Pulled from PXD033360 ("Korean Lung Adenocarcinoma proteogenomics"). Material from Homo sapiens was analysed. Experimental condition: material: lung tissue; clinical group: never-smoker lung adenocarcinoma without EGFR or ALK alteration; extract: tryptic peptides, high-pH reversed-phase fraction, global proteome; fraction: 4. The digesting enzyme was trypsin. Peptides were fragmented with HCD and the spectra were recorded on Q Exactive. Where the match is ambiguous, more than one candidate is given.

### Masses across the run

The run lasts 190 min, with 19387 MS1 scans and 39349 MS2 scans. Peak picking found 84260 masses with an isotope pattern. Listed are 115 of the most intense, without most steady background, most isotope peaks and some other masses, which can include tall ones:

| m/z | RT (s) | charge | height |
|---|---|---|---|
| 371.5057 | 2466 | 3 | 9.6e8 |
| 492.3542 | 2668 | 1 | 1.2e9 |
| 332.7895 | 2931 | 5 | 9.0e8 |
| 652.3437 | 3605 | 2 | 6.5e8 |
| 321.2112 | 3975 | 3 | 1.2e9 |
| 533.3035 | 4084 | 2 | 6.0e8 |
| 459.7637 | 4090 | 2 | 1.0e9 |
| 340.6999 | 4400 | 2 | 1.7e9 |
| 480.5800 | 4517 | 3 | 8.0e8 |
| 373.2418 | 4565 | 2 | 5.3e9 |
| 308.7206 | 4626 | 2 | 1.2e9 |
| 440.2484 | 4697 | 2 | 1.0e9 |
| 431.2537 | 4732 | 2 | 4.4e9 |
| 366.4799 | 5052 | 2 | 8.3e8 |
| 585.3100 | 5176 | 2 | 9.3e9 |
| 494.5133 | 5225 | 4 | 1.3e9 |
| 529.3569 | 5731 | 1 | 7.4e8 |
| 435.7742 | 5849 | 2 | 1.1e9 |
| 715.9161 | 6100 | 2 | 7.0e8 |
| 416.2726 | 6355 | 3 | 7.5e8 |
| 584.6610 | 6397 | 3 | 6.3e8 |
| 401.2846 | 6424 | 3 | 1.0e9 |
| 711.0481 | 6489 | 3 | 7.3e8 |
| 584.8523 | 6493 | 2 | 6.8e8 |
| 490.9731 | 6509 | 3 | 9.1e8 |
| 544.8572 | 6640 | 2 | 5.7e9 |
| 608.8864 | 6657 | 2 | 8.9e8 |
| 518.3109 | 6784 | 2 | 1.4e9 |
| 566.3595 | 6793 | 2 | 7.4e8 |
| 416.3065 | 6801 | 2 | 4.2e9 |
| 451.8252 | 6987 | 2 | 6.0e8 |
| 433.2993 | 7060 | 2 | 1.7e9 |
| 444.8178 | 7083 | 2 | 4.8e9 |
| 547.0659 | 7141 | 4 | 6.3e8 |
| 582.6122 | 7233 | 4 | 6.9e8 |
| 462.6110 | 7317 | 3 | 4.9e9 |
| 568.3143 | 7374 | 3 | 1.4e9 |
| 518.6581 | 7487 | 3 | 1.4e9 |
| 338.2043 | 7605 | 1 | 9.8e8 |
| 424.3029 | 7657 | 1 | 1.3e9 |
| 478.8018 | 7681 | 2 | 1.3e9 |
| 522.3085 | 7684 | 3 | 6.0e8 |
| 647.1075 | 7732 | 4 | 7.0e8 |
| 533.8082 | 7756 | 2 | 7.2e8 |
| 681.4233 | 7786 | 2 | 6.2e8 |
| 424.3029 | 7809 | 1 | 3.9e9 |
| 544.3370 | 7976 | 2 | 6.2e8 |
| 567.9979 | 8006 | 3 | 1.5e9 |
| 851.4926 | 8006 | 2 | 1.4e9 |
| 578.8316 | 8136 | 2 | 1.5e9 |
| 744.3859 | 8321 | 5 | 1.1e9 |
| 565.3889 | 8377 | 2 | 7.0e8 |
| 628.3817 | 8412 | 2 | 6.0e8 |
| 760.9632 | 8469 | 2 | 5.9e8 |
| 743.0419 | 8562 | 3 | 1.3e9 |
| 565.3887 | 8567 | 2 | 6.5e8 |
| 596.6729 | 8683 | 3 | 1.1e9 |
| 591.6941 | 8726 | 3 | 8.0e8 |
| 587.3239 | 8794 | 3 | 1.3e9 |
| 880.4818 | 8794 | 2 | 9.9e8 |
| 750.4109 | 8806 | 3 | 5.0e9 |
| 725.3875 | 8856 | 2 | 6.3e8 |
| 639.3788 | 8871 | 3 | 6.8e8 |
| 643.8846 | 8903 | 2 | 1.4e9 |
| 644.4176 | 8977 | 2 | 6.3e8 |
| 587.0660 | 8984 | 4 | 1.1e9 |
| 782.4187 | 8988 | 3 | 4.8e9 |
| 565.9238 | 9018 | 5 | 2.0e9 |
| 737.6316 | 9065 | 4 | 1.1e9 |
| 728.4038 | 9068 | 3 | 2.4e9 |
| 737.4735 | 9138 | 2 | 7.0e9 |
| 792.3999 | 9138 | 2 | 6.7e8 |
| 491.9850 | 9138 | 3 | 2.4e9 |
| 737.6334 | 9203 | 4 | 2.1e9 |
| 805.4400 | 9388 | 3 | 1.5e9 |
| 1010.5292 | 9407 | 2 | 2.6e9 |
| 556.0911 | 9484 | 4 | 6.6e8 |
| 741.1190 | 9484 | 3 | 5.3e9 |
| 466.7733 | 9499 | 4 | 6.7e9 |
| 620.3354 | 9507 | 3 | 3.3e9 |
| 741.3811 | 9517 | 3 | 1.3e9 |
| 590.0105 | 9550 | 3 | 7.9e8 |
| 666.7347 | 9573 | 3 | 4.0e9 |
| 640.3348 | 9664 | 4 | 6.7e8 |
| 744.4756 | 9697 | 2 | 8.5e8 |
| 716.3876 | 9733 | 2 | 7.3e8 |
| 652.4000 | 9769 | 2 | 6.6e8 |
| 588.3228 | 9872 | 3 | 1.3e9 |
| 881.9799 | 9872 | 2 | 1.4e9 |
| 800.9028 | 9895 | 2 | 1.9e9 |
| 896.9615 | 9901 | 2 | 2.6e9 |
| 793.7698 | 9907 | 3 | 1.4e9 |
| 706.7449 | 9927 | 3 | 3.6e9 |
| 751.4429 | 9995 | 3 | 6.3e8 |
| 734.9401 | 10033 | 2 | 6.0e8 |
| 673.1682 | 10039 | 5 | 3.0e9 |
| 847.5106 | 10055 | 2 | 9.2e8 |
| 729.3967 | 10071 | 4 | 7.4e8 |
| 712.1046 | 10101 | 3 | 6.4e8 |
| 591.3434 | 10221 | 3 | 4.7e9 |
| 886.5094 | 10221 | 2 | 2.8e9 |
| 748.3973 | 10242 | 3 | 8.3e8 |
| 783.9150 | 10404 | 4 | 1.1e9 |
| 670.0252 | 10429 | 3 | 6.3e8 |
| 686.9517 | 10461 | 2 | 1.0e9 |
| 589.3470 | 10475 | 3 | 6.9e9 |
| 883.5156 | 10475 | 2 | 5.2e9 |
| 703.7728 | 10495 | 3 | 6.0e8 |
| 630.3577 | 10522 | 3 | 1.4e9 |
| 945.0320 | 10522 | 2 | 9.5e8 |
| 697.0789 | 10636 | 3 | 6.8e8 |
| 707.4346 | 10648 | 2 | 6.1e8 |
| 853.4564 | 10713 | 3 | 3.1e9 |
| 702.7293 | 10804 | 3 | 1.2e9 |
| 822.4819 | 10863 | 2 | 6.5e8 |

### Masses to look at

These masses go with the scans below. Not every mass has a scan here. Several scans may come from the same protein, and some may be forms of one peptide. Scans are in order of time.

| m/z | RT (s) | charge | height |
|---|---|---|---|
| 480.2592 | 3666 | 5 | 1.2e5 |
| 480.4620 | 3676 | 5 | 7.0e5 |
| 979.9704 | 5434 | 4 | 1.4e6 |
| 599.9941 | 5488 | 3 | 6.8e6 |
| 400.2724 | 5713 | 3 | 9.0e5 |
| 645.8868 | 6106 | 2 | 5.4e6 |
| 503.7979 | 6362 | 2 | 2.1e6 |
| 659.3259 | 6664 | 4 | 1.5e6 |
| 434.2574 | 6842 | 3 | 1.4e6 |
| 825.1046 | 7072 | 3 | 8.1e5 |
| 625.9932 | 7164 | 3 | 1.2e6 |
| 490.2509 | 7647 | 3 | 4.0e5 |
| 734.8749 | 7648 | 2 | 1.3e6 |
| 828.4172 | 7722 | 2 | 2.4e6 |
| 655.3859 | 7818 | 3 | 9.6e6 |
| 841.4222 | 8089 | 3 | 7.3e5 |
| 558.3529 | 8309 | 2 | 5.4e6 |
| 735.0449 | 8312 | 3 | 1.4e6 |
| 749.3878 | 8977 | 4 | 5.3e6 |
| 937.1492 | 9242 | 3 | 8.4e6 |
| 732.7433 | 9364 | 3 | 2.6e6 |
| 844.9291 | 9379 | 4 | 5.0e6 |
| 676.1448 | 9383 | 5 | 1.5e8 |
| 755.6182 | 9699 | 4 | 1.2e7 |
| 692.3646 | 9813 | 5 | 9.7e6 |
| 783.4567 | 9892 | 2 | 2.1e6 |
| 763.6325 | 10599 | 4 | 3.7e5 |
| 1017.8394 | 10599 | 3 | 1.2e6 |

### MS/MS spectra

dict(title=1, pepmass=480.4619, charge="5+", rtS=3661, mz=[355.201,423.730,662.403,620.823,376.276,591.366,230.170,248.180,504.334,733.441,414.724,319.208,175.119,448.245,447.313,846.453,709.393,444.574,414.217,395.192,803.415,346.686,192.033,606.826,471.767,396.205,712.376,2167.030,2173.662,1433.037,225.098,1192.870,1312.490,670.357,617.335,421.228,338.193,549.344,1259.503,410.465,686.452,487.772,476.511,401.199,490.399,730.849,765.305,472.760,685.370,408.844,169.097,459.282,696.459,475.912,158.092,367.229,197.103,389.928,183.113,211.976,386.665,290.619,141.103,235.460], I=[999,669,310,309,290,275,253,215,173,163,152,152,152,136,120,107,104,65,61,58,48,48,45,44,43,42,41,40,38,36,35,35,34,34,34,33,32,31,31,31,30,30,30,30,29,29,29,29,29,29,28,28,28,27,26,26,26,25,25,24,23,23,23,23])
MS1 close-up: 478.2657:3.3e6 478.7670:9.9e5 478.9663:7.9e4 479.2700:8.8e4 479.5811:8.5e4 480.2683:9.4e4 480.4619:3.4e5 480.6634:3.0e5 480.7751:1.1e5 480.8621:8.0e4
Proposed sequence: (tmt)-HRADHPPAEVTSHAASGAK(tmt) isolated at M+1 (secure)
Peak identities: int PA-CO = 141.103; int PA = 169.097; int SH-CO = 197.103; int SH = 225.098; tag ion = 230.170; b4-NH3^2+ = 346.686; b4^2+ = 355.201; b1 = 367.229; y1 = 376.276; int PPAE = 395.192; b9^3+ = 414.217; b5-H2O^2+ = 414.724; b5^2+ = 423.730; y2 = 447.313; y3 = 504.334; y4 = 591.366; b9^2+ = 620.823; y5 = 662.403; b10^2+ = 670.357; b4 = 709.393; y6 = 733.441; b5 = 846.453

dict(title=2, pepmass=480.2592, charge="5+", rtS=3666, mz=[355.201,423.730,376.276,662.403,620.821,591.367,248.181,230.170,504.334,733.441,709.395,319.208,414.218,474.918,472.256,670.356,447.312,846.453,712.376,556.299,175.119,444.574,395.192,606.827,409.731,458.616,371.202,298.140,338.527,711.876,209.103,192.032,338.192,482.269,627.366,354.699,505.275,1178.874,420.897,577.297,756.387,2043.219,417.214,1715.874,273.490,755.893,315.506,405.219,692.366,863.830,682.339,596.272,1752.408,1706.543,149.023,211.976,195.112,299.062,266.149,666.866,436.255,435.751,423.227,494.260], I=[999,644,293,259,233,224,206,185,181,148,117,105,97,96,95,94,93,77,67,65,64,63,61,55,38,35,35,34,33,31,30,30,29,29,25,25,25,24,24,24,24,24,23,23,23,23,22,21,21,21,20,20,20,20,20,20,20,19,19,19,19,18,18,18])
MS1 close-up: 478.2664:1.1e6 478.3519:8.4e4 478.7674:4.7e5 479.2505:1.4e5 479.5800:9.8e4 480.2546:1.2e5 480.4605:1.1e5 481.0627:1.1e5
Proposed sequence: (tmt)-HRADHPPAEVTSHAASGAK(tmt) (secure)
Peak identities: int PP = 195.112; int HA = 209.103; tag ion = 230.170; int PPA = 266.149; int PAE = 298.140; b4^2+ = 355.201; b8^3+ = 371.202; y1 = 376.276; int PPAE = 395.192; b9^3+ = 414.218; b5^2+ = 423.730; y7^2+ = 435.751; y7^2+ isotope = 436.255; y2 = 447.312; b6^2+ = 472.256; int PPAEV = 494.260; y3 = 504.334; b8^2+ = 556.299; y4 = 591.367; b9^2+ = 620.821; y5 = 662.403; b10^2+ = 670.356; b4-NH3 = 692.366; b4 = 709.395; b11-H2O^2+ = 711.876; y6 = 733.441; b5 = 846.453

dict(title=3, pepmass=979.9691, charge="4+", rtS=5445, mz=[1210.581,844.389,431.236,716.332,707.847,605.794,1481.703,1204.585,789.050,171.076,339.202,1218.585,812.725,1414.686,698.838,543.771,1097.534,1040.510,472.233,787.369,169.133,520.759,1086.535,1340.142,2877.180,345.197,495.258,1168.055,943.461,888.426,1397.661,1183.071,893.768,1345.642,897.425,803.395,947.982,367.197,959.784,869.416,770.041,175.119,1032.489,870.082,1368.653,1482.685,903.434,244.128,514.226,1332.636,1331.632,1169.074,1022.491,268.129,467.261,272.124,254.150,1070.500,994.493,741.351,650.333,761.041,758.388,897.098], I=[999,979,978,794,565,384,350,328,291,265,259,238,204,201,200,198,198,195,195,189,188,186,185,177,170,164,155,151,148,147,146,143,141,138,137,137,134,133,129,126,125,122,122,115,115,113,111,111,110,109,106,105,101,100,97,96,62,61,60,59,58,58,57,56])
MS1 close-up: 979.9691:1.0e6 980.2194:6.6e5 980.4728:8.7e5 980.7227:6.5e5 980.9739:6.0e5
Proposed sequence: none found

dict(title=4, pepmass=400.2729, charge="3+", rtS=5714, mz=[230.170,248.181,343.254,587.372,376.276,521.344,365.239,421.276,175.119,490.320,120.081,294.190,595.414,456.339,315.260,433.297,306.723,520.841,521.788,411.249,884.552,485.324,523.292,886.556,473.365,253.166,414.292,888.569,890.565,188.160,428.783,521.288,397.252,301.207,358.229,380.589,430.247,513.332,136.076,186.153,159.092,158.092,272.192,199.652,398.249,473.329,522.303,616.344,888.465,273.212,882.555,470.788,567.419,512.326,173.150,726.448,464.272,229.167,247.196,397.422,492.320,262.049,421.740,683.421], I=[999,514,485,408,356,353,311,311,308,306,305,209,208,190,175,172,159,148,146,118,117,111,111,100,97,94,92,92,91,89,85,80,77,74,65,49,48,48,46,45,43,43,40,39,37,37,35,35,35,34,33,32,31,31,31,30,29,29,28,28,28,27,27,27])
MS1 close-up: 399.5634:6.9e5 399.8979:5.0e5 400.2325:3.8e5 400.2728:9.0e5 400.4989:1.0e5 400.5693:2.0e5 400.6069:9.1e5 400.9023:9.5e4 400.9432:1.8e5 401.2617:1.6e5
Proposed sequence: (tmt)-LLRPGGK(tmt) (secure)
Peak identities: tag ion = 230.170; y4^2+ = 294.190; b3^2+ = 306.723; a1 = 315.260; b1 = 343.254; y1 = 376.276; y6^2+ = 428.783; y2 = 433.297; b2 = 456.339; y3 = 490.320; y4 = 587.372; b3-NH3 = 595.414; y5-NH3 = 726.448

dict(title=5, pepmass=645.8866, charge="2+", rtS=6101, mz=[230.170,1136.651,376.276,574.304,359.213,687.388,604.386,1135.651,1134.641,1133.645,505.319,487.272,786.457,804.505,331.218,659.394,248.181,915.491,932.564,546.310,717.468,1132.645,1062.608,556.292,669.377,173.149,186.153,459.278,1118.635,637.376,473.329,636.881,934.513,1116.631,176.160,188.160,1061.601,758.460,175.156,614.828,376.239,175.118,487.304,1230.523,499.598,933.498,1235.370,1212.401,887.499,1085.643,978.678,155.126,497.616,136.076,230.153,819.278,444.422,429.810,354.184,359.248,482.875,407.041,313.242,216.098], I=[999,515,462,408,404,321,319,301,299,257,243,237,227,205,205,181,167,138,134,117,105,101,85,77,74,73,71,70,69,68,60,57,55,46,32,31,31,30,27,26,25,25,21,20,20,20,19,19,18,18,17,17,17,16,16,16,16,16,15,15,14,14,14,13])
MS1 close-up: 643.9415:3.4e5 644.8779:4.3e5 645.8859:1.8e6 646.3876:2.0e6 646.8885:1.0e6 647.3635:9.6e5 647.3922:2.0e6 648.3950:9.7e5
Proposed sequence: (tmt)-EQSIVEK(tmt) (secure)
Peak identities: int QS = 216.098; tag ion = 230.170; a1 = 331.218; b1 = 359.213; y1-NH3 = 359.248; y1 = 376.276; a2 = 459.278; b2 = 487.272; y2-H2O = 487.304; y2 = 505.319; a3 = 546.310; b3-H2O = 556.292; b3 = 574.304; y3 = 604.386; parent-H2O^2+ = 636.881; parent-NH3^2+ = 637.376; a4 = 659.394; b4-H2O = 669.377; b4 = 687.388; y4 = 717.468; a5 = 758.460; b5 = 786.457; y5 = 804.505; a6 = 887.499; b6 = 915.491; y6 = 932.564

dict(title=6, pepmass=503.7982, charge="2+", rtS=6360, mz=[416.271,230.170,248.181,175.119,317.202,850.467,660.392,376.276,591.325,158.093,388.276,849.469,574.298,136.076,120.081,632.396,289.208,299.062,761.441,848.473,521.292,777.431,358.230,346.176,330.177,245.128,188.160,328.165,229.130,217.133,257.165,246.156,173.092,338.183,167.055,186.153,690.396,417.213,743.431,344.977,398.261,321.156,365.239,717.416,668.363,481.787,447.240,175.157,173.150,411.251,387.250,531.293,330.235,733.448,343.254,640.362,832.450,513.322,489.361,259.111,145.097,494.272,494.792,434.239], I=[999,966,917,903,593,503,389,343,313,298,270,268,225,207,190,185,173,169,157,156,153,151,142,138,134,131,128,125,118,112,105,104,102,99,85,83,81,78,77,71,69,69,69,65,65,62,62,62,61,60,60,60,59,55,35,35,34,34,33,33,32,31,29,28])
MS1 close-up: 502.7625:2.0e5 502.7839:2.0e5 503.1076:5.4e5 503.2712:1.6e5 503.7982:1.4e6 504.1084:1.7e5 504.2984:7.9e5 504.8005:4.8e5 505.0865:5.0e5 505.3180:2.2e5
Proposed sequence: (tmt)-SVPFTAR (secure)
Peak identities: immonium F = 120.081; int TA-CO = 145.097; y1-NH3 = 158.093; int TA = 173.092; y1 = 175.119; int PF-CO = 217.133; y2-NH3 = 229.130; tag ion = 230.170; int PF = 245.128; y2 = 246.156; a1 = 289.208; b1 = 317.202; int PFT-H2O = 328.165; y3-NH3 = 330.177; int PFT = 346.176; a2 = 388.276; b2-H2O = 398.261; b2 = 416.271; int PFTA = 417.213; y4 = 494.272; parent-H2O^2+ = 494.792; b3 = 513.322; y5-NH3 = 574.298; y5 = 591.325; a4 = 632.396; b4 = 660.392; y6 = 690.396; a5 = 733.448; b5-H2O = 743.431; b5 = 761.441

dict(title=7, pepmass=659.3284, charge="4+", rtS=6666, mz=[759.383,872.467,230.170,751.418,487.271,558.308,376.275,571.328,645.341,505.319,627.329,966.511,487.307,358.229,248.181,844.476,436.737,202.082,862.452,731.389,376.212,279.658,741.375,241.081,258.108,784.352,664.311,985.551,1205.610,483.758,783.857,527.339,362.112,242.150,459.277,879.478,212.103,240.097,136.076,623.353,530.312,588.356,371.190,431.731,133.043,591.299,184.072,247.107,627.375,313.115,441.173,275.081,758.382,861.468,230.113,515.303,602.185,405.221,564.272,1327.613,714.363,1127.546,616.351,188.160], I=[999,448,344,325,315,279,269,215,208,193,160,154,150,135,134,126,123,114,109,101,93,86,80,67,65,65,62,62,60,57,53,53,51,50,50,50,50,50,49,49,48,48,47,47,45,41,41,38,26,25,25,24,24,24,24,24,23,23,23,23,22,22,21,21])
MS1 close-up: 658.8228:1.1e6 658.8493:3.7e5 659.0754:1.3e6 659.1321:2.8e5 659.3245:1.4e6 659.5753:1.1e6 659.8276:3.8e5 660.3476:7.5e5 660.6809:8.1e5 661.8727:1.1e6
Proposed sequence: (tmt)-QEASNLLQESNC(cam)SQYM(ox)EK(tmt) isolated at M+1 (favoured); (tmt)-QEASNLLQESN(deam)C(cam)SQYM(ox)EK(tmt) (outside chance)
A deamidated peptide is hard to tell from a heavier isotope of the unmodified one.
Peak identities (best match): immonium C(cam) = 133.043; immonium Y = 136.076; int SN-H2O = 184.072; int SN = 202.082; int QE-CO = 230.113; tag ion = 230.170; int QE-H2O = 240.097; int LQ = 242.150; int QE = 258.108; int NC(cam) = 275.081; b1 = 358.229; int SNC(cam) = 362.112; int LQE = 371.190; y1 = 376.275; a2 = 459.277; b2 = 487.271; y2-H2O = 487.307; y2 = 505.319; a3 = 530.312; b3 = 558.308; y3-CH4SO = 588.356; b4-H2O = 627.329; b4 = 645.341; a5 = 731.389; b5-H2O = 741.375; y4-CH4SO = 751.418; b5 = 759.383; a6 = 844.476; b6 = 872.467; y5-CH4SO = 879.478; y6-CH4SO = 966.511; b7 = 985.551; y9-CH4SO = 1327.613

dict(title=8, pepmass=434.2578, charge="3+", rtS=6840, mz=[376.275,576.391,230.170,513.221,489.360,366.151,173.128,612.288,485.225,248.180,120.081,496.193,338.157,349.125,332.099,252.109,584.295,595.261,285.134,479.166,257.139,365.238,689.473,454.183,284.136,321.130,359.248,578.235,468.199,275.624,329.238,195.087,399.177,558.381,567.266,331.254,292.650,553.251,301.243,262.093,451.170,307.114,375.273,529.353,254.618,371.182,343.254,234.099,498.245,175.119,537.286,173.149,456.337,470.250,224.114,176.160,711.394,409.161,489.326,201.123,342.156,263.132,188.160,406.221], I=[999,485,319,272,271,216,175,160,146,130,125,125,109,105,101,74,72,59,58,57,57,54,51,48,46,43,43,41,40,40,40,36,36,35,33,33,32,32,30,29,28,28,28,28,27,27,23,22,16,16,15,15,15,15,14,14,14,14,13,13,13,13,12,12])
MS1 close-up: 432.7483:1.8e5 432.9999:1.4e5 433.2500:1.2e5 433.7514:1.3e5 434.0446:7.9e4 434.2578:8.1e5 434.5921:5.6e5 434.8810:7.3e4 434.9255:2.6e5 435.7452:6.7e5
Proposed sequence: NGGHFVISIK(tmt) (secure)
Peak identities: immonium F = 120.081; int IS-CO = 173.128; int GH = 195.087; int IS = 201.123; tag ion = 230.170; int GGH = 252.109; int HF-CO = 257.139; int HF = 285.134; a4 = 338.157; int GHF = 342.156; b4-NH3 = 349.125; y1-NH3 = 359.248; b4 = 366.151; y1 = 376.275; int GGHF = 399.177; a5 = 485.225; y2 = 489.360; b5-NH3 = 496.193; b5 = 513.221; y3-H2O = 558.381; y3 = 576.391; a6 = 584.295; b6-NH3 = 595.261; b6 = 612.288; y4 = 689.473

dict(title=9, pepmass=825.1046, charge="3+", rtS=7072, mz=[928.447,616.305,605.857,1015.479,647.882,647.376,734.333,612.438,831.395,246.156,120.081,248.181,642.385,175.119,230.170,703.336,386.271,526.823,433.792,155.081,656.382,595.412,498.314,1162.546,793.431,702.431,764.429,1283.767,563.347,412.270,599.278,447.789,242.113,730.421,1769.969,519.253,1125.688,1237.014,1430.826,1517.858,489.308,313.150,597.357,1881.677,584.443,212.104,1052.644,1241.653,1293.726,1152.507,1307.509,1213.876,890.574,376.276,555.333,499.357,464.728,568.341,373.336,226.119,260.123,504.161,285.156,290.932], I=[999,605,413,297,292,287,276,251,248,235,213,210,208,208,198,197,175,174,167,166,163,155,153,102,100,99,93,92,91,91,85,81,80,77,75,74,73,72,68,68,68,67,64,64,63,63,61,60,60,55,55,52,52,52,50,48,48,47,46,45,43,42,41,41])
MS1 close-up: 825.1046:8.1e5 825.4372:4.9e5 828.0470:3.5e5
Proposed sequence: (tmt)-RLIPNATGTGTFSPGASPGSEAR (secure)
Peak identities: immonium F = 120.081; int PG = 155.081; y1 = 175.119; int PN = 212.104; int PGA = 226.119; tag ion = 230.170; int SPG = 242.113; y2 = 246.156; int TGT = 260.123; int SPGA = 313.150; b1 = 386.271; b5^2+ = 412.270; b6^2+ = 447.789; y10^2+ = 464.728; b7-H2O^2+ = 489.308; b7^2+ = 498.314; b2 = 499.357; y5 = 519.253; b8^2+ = 526.823; b9-H2O^2+ = 568.341; a3 = 584.443; b3-NH3 = 595.412; y6-NH3 = 599.278; b10^2+ = 605.857; b3 = 612.438; y6 = 616.305; b11-H2O^2+ = 647.376; b11-H2O^2+ isotope = 647.882; b11^2+ = 656.382; y7 = 703.336; b13-H2O^2+ = 764.429; y9 = 831.395; y10 = 928.447; y11 = 1015.479; b8 = 1052.644; y12 = 1162.546

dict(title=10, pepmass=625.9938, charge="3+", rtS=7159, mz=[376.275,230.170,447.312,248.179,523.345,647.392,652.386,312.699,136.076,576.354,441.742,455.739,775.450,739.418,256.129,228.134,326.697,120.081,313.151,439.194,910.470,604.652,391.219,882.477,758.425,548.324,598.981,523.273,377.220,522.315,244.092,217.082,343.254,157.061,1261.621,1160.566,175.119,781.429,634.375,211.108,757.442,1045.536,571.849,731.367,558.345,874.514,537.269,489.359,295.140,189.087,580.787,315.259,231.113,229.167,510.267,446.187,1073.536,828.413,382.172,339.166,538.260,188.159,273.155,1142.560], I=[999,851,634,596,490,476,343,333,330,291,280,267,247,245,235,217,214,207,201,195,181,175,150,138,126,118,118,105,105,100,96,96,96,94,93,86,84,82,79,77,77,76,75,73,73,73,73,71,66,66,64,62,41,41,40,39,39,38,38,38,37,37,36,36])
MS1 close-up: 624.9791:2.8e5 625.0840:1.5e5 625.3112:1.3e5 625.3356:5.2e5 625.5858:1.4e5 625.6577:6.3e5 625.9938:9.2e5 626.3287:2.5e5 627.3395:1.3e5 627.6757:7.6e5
Proposed sequence: (tmt)-IM(ox)PEEEYSEFK(tmt) (favoured); (tmt)-IMP(ox)EEEYSEFK(tmt) (outside chance)
Too few site-determining ions to place the modification firmly.
Peak identities (best match): immonium F = 120.081; immonium Y = 136.076; tag ion = 230.170; a1 = 315.259; y3^2+ = 326.697; b1 = 343.254; y1 = 376.275; y2 = 523.345; y7^2+ = 580.787; parent-CH4SO^3+ = 604.652; y3-H2O = 634.375; y3 = 652.386; y4 = 739.418; b5-CH4SO = 781.429; b6-CH4SO = 910.470; b7-CH4SO = 1073.536; y7-H2O = 1142.560; y7 = 1160.566

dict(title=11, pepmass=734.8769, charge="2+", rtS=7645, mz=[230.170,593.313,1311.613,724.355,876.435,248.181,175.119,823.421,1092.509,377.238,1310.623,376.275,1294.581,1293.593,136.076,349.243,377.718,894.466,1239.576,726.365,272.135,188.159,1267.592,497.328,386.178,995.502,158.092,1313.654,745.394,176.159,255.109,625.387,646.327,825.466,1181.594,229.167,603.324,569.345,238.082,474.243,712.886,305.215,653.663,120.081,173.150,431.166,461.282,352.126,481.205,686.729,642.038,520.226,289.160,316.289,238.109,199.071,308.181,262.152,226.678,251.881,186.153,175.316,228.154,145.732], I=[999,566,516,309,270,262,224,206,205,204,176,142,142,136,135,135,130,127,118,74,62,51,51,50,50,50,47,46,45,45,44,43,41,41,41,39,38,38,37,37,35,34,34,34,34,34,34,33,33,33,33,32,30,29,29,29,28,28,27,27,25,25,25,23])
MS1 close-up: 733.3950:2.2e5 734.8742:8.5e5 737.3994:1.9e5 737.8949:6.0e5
Proposed sequence: (tmt)-FTDMVATANNR (secure)
Peak identities: immonium F = 120.081; y1-NH3 = 158.092; y1 = 175.119; tag ion = 230.170; y2-NH3 = 272.135; y2 = 289.160; a1 = 349.243; b1 = 377.238; y3-NH3 = 386.178; y4 = 474.243; b3 = 593.313; y6 = 646.327; b4 = 724.355; parent-NH3^2+ = 726.365; y7 = 745.394; b5 = 823.421; y8 = 876.435; b6 = 894.466; b7 = 995.502; y10 = 1092.509

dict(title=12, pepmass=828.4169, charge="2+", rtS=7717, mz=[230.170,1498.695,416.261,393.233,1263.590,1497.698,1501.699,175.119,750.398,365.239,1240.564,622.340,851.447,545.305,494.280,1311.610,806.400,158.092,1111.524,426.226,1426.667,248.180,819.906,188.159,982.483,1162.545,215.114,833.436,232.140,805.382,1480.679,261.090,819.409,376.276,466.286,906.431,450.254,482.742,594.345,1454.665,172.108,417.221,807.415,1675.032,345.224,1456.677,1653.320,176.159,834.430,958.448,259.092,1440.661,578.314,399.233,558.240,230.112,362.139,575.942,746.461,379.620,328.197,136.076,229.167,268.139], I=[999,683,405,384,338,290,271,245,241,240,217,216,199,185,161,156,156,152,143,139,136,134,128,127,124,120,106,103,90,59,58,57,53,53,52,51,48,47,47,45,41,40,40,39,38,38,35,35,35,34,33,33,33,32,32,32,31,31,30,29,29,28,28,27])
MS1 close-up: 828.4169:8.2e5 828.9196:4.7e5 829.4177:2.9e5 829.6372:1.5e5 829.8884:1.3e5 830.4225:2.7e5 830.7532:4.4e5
Proposed sequence: (tmt)-YTQQTMEEALGR (secure)
Peak identities: immonium Y = 136.076; y1-NH3 = 158.092; y1 = 175.119; y2-NH3 = 215.114; int TQ = 230.112; tag ion = 230.170; y2 = 232.140; int EE = 259.092; int ME = 261.090; y3-NH3 = 328.197; y3 = 345.224; int TME = 362.139; a1 = 365.239; b1 = 393.233; y4-NH3 = 399.233; y4 = 416.261; a2 = 466.286; b2 = 494.280; y5 = 545.305; a3 = 594.345; b3 = 622.340; b4 = 750.398; y7 = 805.382; parent-H2O^2+ = 819.409; parent-NH3^2+ = 819.906; b5-H2O = 833.436; b5-NH3 = 834.430; b5 = 851.447; y8 = 906.431; b6 = 982.483; b7 = 1111.524; y10 = 1162.545; b8 = 1240.564; y11 = 1263.590; b9 = 1311.610

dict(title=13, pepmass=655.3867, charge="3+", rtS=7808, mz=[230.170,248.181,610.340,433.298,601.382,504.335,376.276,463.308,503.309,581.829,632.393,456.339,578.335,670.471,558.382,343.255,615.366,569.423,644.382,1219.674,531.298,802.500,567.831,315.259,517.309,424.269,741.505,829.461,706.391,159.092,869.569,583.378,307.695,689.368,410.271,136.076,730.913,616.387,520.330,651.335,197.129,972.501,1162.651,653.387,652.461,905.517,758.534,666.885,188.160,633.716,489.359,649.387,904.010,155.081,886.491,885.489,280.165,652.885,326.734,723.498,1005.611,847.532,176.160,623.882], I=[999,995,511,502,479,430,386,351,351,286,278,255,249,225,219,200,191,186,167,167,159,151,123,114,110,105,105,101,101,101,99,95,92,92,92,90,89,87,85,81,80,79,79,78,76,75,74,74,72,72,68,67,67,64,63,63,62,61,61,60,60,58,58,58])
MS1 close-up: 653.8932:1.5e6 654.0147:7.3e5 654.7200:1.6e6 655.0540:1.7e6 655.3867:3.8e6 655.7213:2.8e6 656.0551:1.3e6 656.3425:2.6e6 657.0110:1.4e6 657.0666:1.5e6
Proposed sequence: (tmt)-LLLTAQQM(ox)LQDSK(tmt) isolated at M+1 (probable)
Peak identities: tag ion = 230.170; a1 = 315.259; b1 = 343.255; y1 = 376.276; b2 = 456.339; y2 = 463.308; b3 = 569.423; y3 = 578.335; parent-CH4SO^3+ = 633.716; b4-H2O = 652.461; b4 = 670.471; y4-NH3 = 689.368; y4 = 706.391; b5-H2O = 723.498; b5 = 741.505; b6 = 869.569

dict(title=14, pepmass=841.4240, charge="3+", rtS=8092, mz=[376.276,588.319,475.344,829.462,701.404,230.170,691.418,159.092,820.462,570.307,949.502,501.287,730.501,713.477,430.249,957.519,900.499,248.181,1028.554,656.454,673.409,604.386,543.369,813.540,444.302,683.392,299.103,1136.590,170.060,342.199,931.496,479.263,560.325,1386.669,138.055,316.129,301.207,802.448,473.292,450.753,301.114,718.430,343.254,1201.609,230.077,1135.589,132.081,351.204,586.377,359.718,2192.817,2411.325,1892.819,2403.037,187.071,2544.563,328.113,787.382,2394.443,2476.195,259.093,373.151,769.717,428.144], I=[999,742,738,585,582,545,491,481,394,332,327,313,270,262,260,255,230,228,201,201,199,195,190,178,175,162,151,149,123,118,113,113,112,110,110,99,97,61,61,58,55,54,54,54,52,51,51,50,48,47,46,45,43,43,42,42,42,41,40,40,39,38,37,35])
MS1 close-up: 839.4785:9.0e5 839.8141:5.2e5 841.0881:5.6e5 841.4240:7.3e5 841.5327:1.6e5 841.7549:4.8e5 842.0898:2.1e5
Proposed sequence: none found

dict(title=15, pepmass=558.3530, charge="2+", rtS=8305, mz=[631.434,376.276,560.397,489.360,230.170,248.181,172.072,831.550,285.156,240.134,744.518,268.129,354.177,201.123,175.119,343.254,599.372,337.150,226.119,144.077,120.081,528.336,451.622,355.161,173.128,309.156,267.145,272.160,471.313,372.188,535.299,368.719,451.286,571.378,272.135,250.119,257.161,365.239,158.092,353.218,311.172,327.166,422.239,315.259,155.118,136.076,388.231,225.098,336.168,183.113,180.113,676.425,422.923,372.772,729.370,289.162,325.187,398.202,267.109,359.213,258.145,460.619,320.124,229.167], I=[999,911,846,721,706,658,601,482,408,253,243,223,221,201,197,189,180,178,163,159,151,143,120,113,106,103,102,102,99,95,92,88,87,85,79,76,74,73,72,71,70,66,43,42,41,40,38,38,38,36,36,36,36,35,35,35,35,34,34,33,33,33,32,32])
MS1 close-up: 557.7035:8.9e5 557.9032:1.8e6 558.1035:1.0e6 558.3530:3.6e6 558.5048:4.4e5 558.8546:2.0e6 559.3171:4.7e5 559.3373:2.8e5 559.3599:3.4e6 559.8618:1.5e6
Proposed sequence: NGLSLAALK(tmt) (secure)
Peak identities: a2 = 144.077; b2 = 172.072; int LS-CO = 173.128; int LS-H2O = 183.113; int LS = 201.123; tag ion = 230.170; int GLS-H2O = 240.134; a3 = 257.161; int GLS = 258.145; b3-H2O = 267.145; b3-NH3 = 268.129; int SLA = 272.160; b3 = 285.156; b4-H2O = 354.177; b4-NH3 = 355.161; b4 = 372.188; y1 = 376.276; y2 = 489.360; y3 = 560.397; y4 = 631.434; y5 = 744.518; y6 = 831.550

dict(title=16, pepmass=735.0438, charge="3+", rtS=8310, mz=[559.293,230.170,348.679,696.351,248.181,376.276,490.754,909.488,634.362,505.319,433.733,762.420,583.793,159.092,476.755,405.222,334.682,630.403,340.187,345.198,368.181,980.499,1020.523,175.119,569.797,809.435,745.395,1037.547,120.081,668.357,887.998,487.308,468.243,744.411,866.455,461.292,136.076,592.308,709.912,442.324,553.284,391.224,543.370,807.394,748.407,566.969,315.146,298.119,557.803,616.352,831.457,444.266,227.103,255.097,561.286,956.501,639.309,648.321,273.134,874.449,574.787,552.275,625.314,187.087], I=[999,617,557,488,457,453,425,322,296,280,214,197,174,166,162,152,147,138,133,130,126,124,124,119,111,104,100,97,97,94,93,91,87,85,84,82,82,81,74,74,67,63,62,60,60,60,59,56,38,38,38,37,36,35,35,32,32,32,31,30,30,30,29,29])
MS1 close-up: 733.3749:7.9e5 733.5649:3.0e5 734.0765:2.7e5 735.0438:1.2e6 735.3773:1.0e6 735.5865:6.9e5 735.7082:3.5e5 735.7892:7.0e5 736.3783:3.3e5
Proposed sequence: (tmt)-DVDHLGNWQFQEEK(tmt) (secure)
Peak identities: immonium F = 120.081; immonium W = 159.092; tag ion = 230.170; int WQ = 315.146; b1 = 345.198; b4^2+ = 348.679; y1 = 376.276; b5^2+ = 405.222; b6^2+ = 433.733; b2 = 444.266; y2-H2O = 487.308; b7^2+ = 490.754; y2 = 505.319; b3 = 559.293; b8-H2O^2+ = 574.787; b8^2+ = 583.793; y3-H2O = 616.352; y3 = 634.362; b9-NH3^2+ = 639.309; a4 = 668.357; b4 = 696.351; y4-H2O = 744.411; y4-NH3 = 745.395; y4 = 762.420; b5 = 809.435; b6 = 866.455; y5 = 909.488; b7 = 980.499; y6-NH3 = 1020.523; y6 = 1037.547

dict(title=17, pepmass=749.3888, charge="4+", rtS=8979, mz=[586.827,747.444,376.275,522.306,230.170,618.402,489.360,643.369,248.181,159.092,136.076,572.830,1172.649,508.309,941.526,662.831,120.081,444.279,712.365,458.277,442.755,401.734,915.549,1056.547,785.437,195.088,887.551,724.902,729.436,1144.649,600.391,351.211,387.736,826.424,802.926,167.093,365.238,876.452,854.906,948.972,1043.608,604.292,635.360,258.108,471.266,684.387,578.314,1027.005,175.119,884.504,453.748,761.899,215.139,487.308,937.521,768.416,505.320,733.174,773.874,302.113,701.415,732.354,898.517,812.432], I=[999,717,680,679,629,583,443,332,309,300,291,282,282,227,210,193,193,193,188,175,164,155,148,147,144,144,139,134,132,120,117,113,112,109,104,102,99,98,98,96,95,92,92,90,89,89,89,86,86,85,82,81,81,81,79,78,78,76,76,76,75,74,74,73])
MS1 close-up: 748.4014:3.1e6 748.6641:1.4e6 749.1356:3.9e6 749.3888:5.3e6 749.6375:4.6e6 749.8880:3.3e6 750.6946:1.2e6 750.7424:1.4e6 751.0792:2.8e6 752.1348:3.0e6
Proposed sequence: (tmt)-RVSETLQEIYSSEWDGHEELK(tmt) isolated at M+1 (secure)
Peak identities: immonium Y = 136.076; immonium W = 159.092; int GH-CO = 167.093; int GH = 195.088; int TL = 215.139; tag ion = 230.170; int QE = 258.108; int WD = 302.113; b4^2+ = 351.211; y1 = 376.275; b5^2+ = 401.734; y5^2+ = 442.755; b6^2+ = 458.277; y6^2+ = 471.266; y2 = 489.360; b7^2+ = 522.306; b8-NH3^2+ = 578.314; b8^2+ = 586.827; y3-H2O = 600.391; y3 = 618.402; b9^2+ = 643.369; b4-NH3 = 684.387; b4 = 701.415; b10^2+ = 724.902; y4-H2O = 729.436; y4 = 747.444; b11^2+ = 768.416; b5-NH3 = 785.437; b12-H2O^2+ = 802.926; y12^2+ = 854.906; b13^2+ = 876.452; y5 = 884.504; a6 = 887.551; b6-NH3 = 898.517; b6 = 915.549; y6 = 941.526; b15^2+ = 1027.005; b7 = 1043.608; y7 = 1056.547; a8 = 1144.649; b8 = 1172.649

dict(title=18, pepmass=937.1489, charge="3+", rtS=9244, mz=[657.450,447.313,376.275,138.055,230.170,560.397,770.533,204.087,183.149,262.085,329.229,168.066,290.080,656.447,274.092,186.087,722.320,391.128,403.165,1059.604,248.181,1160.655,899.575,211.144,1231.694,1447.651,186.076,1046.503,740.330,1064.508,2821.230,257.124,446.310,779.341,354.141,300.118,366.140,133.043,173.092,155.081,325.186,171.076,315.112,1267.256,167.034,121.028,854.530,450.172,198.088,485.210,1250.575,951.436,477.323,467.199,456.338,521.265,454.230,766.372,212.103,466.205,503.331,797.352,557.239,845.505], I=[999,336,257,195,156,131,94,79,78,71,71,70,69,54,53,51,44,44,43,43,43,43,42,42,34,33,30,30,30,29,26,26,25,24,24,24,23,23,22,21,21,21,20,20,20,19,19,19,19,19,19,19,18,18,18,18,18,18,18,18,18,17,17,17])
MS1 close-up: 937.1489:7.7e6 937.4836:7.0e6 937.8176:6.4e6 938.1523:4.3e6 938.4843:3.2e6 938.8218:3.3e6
Proposed sequence: GQAGGGGPGTGPGLGEAGSLATC(cam)ELPLAK(tmt) (secure)
Peak identities: immonium C(cam) = 133.043; int GP = 155.081; int AT = 173.092; int LP-CO = 183.149; b2 = 186.087; int LP = 211.144; int GGP = 212.103; tag ion = 230.170; b3 = 257.124; int TC(cam) = 262.085; int C(cam)E = 290.080; int GPGL = 325.186; y4^2+ = 329.229; b5-NH3 = 354.141; y1 = 376.275; int TC(cam)E = 391.128; int C(cam)EL = 403.165; y2 = 447.313; int PGLGE = 454.230; b7-H2O = 467.199; b7 = 485.210; y3 = 560.397; y4 = 657.450; b10-H2O = 722.320; b10 = 740.330; y5 = 770.533; b11-H2O = 779.341; b11 = 797.352; y6 = 899.575; b13 = 951.436; b14-H2O = 1046.503; y7 = 1059.604; b14 = 1064.508; y8 = 1160.655; y9 = 1231.694; b16 = 1250.575; b19-H2O = 1447.651

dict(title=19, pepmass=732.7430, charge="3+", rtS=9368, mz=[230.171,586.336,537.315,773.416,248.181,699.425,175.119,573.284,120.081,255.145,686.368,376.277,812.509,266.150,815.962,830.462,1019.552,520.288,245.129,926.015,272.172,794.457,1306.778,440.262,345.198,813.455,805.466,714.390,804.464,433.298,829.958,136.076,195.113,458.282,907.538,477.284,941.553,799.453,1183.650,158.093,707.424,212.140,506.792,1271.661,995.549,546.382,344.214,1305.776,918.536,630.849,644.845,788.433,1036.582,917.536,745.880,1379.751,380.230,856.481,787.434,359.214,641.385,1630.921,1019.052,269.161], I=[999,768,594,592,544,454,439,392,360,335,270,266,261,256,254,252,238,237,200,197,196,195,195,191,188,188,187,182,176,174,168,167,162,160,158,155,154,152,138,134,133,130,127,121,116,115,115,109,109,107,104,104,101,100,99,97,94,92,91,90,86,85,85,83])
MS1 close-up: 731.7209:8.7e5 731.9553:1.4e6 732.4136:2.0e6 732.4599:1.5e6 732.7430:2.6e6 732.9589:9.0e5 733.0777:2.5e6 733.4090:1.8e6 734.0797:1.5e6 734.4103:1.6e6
Proposed sequence: (tmt)-DNNLLGRFELSGIPPAPR isolated at M+1 (secure)
Peak identities: immonium F = 120.081; y1-NH3 = 158.093; y1 = 175.119; int PP = 195.113; tag ion = 230.171; y2-NH3 = 255.145; int PPA = 266.150; y5^2+ = 269.161; y2 = 272.172; b1 = 345.198; y4 = 440.262; b7^2+ = 506.792; y5-NH3 = 520.288; y5 = 537.315; b3 = 573.284; b9^2+ = 644.845; b4 = 686.368; y7 = 707.424; b12^2+ = 773.416; y8 = 794.457; b5 = 799.453; b13^2+ = 829.958; b13^2+ isotope = 830.462; b6 = 856.481; y9 = 907.538; y17^2+ = 926.015; b7-NH3 = 995.549; y10-NH3 = 1019.552; y10 = 1036.582; y11 = 1183.650; b9-NH3 = 1271.661; y13-NH3 = 1379.751

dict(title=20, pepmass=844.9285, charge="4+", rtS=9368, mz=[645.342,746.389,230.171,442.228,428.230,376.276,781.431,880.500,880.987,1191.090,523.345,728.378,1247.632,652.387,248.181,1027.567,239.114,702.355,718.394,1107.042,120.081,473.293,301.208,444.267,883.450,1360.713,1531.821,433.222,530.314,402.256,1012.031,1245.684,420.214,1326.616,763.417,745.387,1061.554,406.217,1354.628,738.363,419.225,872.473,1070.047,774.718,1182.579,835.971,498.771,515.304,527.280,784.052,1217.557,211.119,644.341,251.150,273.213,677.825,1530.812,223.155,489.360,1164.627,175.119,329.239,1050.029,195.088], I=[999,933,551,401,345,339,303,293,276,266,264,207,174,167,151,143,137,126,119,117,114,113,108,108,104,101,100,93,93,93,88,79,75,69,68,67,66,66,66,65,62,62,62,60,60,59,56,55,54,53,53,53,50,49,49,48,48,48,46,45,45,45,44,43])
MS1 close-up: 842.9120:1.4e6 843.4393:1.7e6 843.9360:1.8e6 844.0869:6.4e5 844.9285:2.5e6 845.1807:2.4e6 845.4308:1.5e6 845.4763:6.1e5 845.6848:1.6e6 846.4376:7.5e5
Proposed sequence: (tmt)-ATAGDTHLGGEDFDNRLVNHFVEEFK(tmt) (secure)
Peak identities: immonium F = 120.081; int TH-CO = 211.119; int HL-CO = 223.155; tag ion = 230.171; int TH = 239.114; int HL = 251.150; a1 = 273.213; b1 = 301.208; y1 = 376.276; b2 = 402.256; b7-H2O^2+ = 433.222; b7^2+ = 442.228; b3 = 473.293; b8^2+ = 498.771; y2 = 523.345; b9^2+ = 527.280; b4 = 530.314; b5 = 645.342; y3 = 652.387; b12^2+ = 677.825; a6 = 718.394; b6-H2O = 728.378; b19^3+ = 738.363; b6 = 746.389; y4-H2O = 763.417; y4 = 781.431; b20^3+ = 784.052; y12-NH3^2+ = 872.473; y5 = 880.500; y12^2+ = 880.987; b7 = 883.450; y14^2+ = 1012.031; y6 = 1027.567; b18^2+ = 1050.029; b19^2+ = 1107.042; y7 = 1164.627; y18-NH3^2+ = 1182.579; y18^2+ = 1191.090; y19^2+ = 1247.632; y9-NH3 = 1360.713

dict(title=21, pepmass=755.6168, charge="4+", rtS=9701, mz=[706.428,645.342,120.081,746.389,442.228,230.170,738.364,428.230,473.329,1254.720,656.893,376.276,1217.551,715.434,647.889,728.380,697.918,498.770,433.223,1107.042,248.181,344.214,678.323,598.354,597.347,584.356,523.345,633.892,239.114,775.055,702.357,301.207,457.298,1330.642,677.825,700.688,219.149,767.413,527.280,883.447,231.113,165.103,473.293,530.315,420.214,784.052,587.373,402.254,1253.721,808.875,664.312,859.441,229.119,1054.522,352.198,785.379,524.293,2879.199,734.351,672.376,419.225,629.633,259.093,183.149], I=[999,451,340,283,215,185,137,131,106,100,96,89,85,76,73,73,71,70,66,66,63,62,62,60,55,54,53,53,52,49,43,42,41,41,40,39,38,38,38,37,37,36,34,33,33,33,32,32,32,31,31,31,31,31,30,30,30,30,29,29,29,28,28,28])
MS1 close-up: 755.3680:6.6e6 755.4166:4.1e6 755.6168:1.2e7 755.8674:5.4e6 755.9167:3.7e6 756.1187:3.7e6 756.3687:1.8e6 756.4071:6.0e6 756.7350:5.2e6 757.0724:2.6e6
Against scan 20, this peptide measures about 357.25 Da lighter. The peaks in common include that scan's b7, b7^2+, b8^2+, b9^2+, b12^2+, b19^2+, b19^3+ and b20^3+. Moved by the same mass, divided by the ion's charge: scan 20's y12^2+ to 702.357 (y11^2+ here).
Proposed sequence: (tmt)-ATAGDTHLGGEDFDNRLVNHFVEEF (secure)
Peak identities: immonium F = 120.081; tag ion = 230.170; b1 = 301.207; int THL = 352.198; b2 = 402.254; b7-H2O^2+ = 433.223; b7^2+ = 442.228; b3 = 473.293; b8^2+ = 498.770; b9^2+ = 527.280; b4 = 530.315; b16^3+ = 629.633; b5 = 645.342; b12^2+ = 677.825; b12^2+ isotope = 678.323; y11^2+ = 702.357; b6-H2O = 728.380; b19^3+ = 738.364; b6 = 746.389; b20^3+ = 784.052; b14^2+ = 808.875; b7 = 883.447; b19^2+ = 1107.042

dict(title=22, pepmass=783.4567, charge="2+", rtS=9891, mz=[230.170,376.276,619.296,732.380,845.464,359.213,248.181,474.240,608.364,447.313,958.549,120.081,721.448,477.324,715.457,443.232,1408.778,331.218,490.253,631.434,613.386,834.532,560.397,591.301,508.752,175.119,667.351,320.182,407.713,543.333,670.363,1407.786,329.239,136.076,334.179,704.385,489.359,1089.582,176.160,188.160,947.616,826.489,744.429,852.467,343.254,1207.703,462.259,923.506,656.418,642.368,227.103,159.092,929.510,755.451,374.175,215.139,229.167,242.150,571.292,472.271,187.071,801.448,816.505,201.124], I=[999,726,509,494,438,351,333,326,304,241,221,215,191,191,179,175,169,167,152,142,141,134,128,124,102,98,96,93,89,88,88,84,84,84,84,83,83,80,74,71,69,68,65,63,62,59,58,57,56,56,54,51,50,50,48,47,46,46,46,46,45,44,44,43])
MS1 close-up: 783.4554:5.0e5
Proposed sequence: (tmt)-EMELLIMTK(tmt) (secure)
Peak identities: tag ion = 230.170; a1 = 331.218; b1 = 359.213; int MEL = 374.175; y1 = 376.276; a2 = 462.259; y2 = 477.324; b2 = 490.253; a3 = 591.301; y3 = 608.364; b3 = 619.296; a4 = 704.385; y4 = 721.448; b4 = 732.380; y5 = 834.532; b5 = 845.464; y6 = 947.616; b6 = 958.549; b7 = 1089.582; y8 = 1207.703

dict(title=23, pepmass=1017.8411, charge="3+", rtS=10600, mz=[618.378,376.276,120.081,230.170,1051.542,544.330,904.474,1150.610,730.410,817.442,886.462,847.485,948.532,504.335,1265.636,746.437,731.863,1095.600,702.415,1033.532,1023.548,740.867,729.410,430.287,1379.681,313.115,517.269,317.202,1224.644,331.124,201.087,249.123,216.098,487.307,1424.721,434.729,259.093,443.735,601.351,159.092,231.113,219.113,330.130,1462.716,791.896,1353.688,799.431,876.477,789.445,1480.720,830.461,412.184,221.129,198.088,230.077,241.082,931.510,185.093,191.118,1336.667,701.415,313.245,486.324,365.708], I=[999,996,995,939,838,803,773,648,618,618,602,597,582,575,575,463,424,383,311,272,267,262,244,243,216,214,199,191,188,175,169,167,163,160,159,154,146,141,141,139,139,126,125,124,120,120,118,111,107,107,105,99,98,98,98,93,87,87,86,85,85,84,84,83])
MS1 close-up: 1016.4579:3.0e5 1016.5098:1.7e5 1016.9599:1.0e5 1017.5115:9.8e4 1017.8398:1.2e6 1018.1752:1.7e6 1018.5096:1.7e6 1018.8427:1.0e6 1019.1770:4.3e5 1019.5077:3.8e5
Proposed sequence: (tmt)-SLNWSSFVDNTFAEEFTTQNQK(tmt) (secure)
Peak identities: immonium F = 120.081; immonium W = 159.092; int FA-CO = 191.118; int NT-H2O = 198.088; int AE = 201.087; int NT = 216.098; int FA = 219.113; int TF-CO = 221.129; int DN = 230.077; tag ion = 230.170; int TF-H2O = 231.113; int EE-H2O = 241.082; int TF = 249.123; int EE = 259.093; int DNT-H2O = 313.115; b1 = 317.202; int AEE = 330.130; int DNT = 331.124; y1 = 376.276; b2 = 430.287; y2-H2O = 486.324; y2-NH3 = 487.307; y2 = 504.335; b3 = 544.330; y3-NH3 = 601.351; y3 = 618.378; a4 = 702.415; y4-NH3 = 729.410; b4 = 730.410; y4 = 746.437; a5 = 789.445; b5-H2O = 799.431; b5 = 817.442; y5-NH3 = 830.461; y5 = 847.485; a6 = 876.477; b6-H2O = 886.462; b6 = 904.474; y6-NH3 = 931.510; y6 = 948.532; a7 = 1023.548; b7-H2O = 1033.532; b7 = 1051.542; y7 = 1095.600; b8 = 1150.610; y8 = 1224.644; b9 = 1265.636; y9-NH3 = 1336.667; y9 = 1353.688; b10 = 1379.681; y10 = 1424.721; b11-H2O = 1462.716; b11 = 1480.720

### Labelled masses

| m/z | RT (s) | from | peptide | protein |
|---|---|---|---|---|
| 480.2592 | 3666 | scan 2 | (tmt)-HRADHPPAEVTSHAASGAK(tmt) | LIMA1 |
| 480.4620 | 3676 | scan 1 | (tmt)-HRADHPPAEVTSHAASGAK(tmt) isolated at M+1 | LIMA1 |
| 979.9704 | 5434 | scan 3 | unassigned | - |
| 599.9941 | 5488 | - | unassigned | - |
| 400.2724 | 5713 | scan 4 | (tmt)-LLRPGGK(tmt) | CEBPZ (or a close relative) |
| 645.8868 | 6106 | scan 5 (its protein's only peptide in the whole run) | (tmt)-EQSIVEK(tmt) | METTL3 (rests on one peptide) |
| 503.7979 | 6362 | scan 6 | (tmt)-SVPFTAR | FMNL3 |
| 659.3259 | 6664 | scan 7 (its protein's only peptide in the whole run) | (tmt)-QEASNLLQESNC(cam)SQYM(ox)EK(tmt) isolated at M+1 (uncertain) | CUL2 (rests on one peptide) |
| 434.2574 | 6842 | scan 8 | NGGHFVISIK(tmt) | FBL |
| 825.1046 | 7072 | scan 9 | (tmt)-RLIPNATGTGTFSPGASPGSEAR | PKN1 |
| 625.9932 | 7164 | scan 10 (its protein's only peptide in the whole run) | (tmt)-IM(ox)PEEEYSEFK(tmt) (site uncertain) | RASA1 (rests on one peptide) |
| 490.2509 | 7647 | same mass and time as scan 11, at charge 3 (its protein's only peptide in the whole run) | (tmt)-FTDMVATANNR | CHIT1 (rests on one peptide) |
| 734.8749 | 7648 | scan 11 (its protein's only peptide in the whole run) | (tmt)-FTDMVATANNR | CHIT1 (rests on one peptide) |
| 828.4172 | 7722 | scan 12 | (tmt)-YTQQTMEEALGR | VWA5A |
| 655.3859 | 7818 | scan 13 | (tmt)-LLLTAQQM(ox)LQDSK(tmt) isolated at M+1 | PKN1 |
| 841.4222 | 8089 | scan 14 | unassigned | - |
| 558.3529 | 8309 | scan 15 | NGLSLAALK(tmt) | H1-5 |
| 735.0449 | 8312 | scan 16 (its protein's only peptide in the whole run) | (tmt)-DVDHLGNWQFQEEK(tmt) | USP40 (rests on one peptide) |
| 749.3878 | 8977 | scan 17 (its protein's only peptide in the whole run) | (tmt)-RVSETLQEIYSSEWDGHEELK(tmt) isolated at M+1 | BIN2 (rests on one peptide) |
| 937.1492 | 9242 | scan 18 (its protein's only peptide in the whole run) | GQAGGGGPGTGPGLGEAGSLATC(cam)ELPLAK(tmt) | MSRB2 (rests on one peptide) |
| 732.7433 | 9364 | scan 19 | (tmt)-DNNLLGRFELSGIPPAPR isolated at M+1 | HSPA1A (or a close relative) |
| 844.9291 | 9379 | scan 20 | (tmt)-ATAGDTHLGGEDFDNRLVNHFVEEFK(tmt) | HSPA1A |
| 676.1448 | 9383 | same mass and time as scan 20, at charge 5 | (tmt)-ATAGDTHLGGEDFDNRLVNHFVEEFK(tmt) | HSPA1A |
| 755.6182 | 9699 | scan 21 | (tmt)-ATAGDTHLGGEDFDNRLVNHFVEEF | HSPA1A |
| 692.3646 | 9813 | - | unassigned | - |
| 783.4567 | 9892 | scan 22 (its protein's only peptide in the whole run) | (tmt)-EMELLIMTK(tmt) | COL17A1 (rests on one peptide) |
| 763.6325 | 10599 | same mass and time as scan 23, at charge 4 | (tmt)-SLNWSSFVDNTFAEEFTTQNQK(tmt) | LIMA1 |
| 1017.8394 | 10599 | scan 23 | (tmt)-SLNWSSFVDNTFAEEFTTQNQK(tmt) | LIMA1 |

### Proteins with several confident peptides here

- Scans 1, 2 and 23: 2 peptides of LIM domain and actin-binding protein 1 (LIMA1, Q9UHB6). These scans cover residues 99-117 and 704-725 of its 759 residues.
- Scans 9 and 13: 2 peptides of Serine/threonine-protein kinase N1 (PKN1, Q16512). These scans cover residues 162-174 and 521-543 of its 942 residues.
- Scans 19, 20 and 21: 3 peptides of Heat shock 70 kDa protein 1A (HSPA1A, P0DMV8). These scans cover residues 221-246 and 452-469 of its 641 residues. 1 of the peptides could also come from a close relative.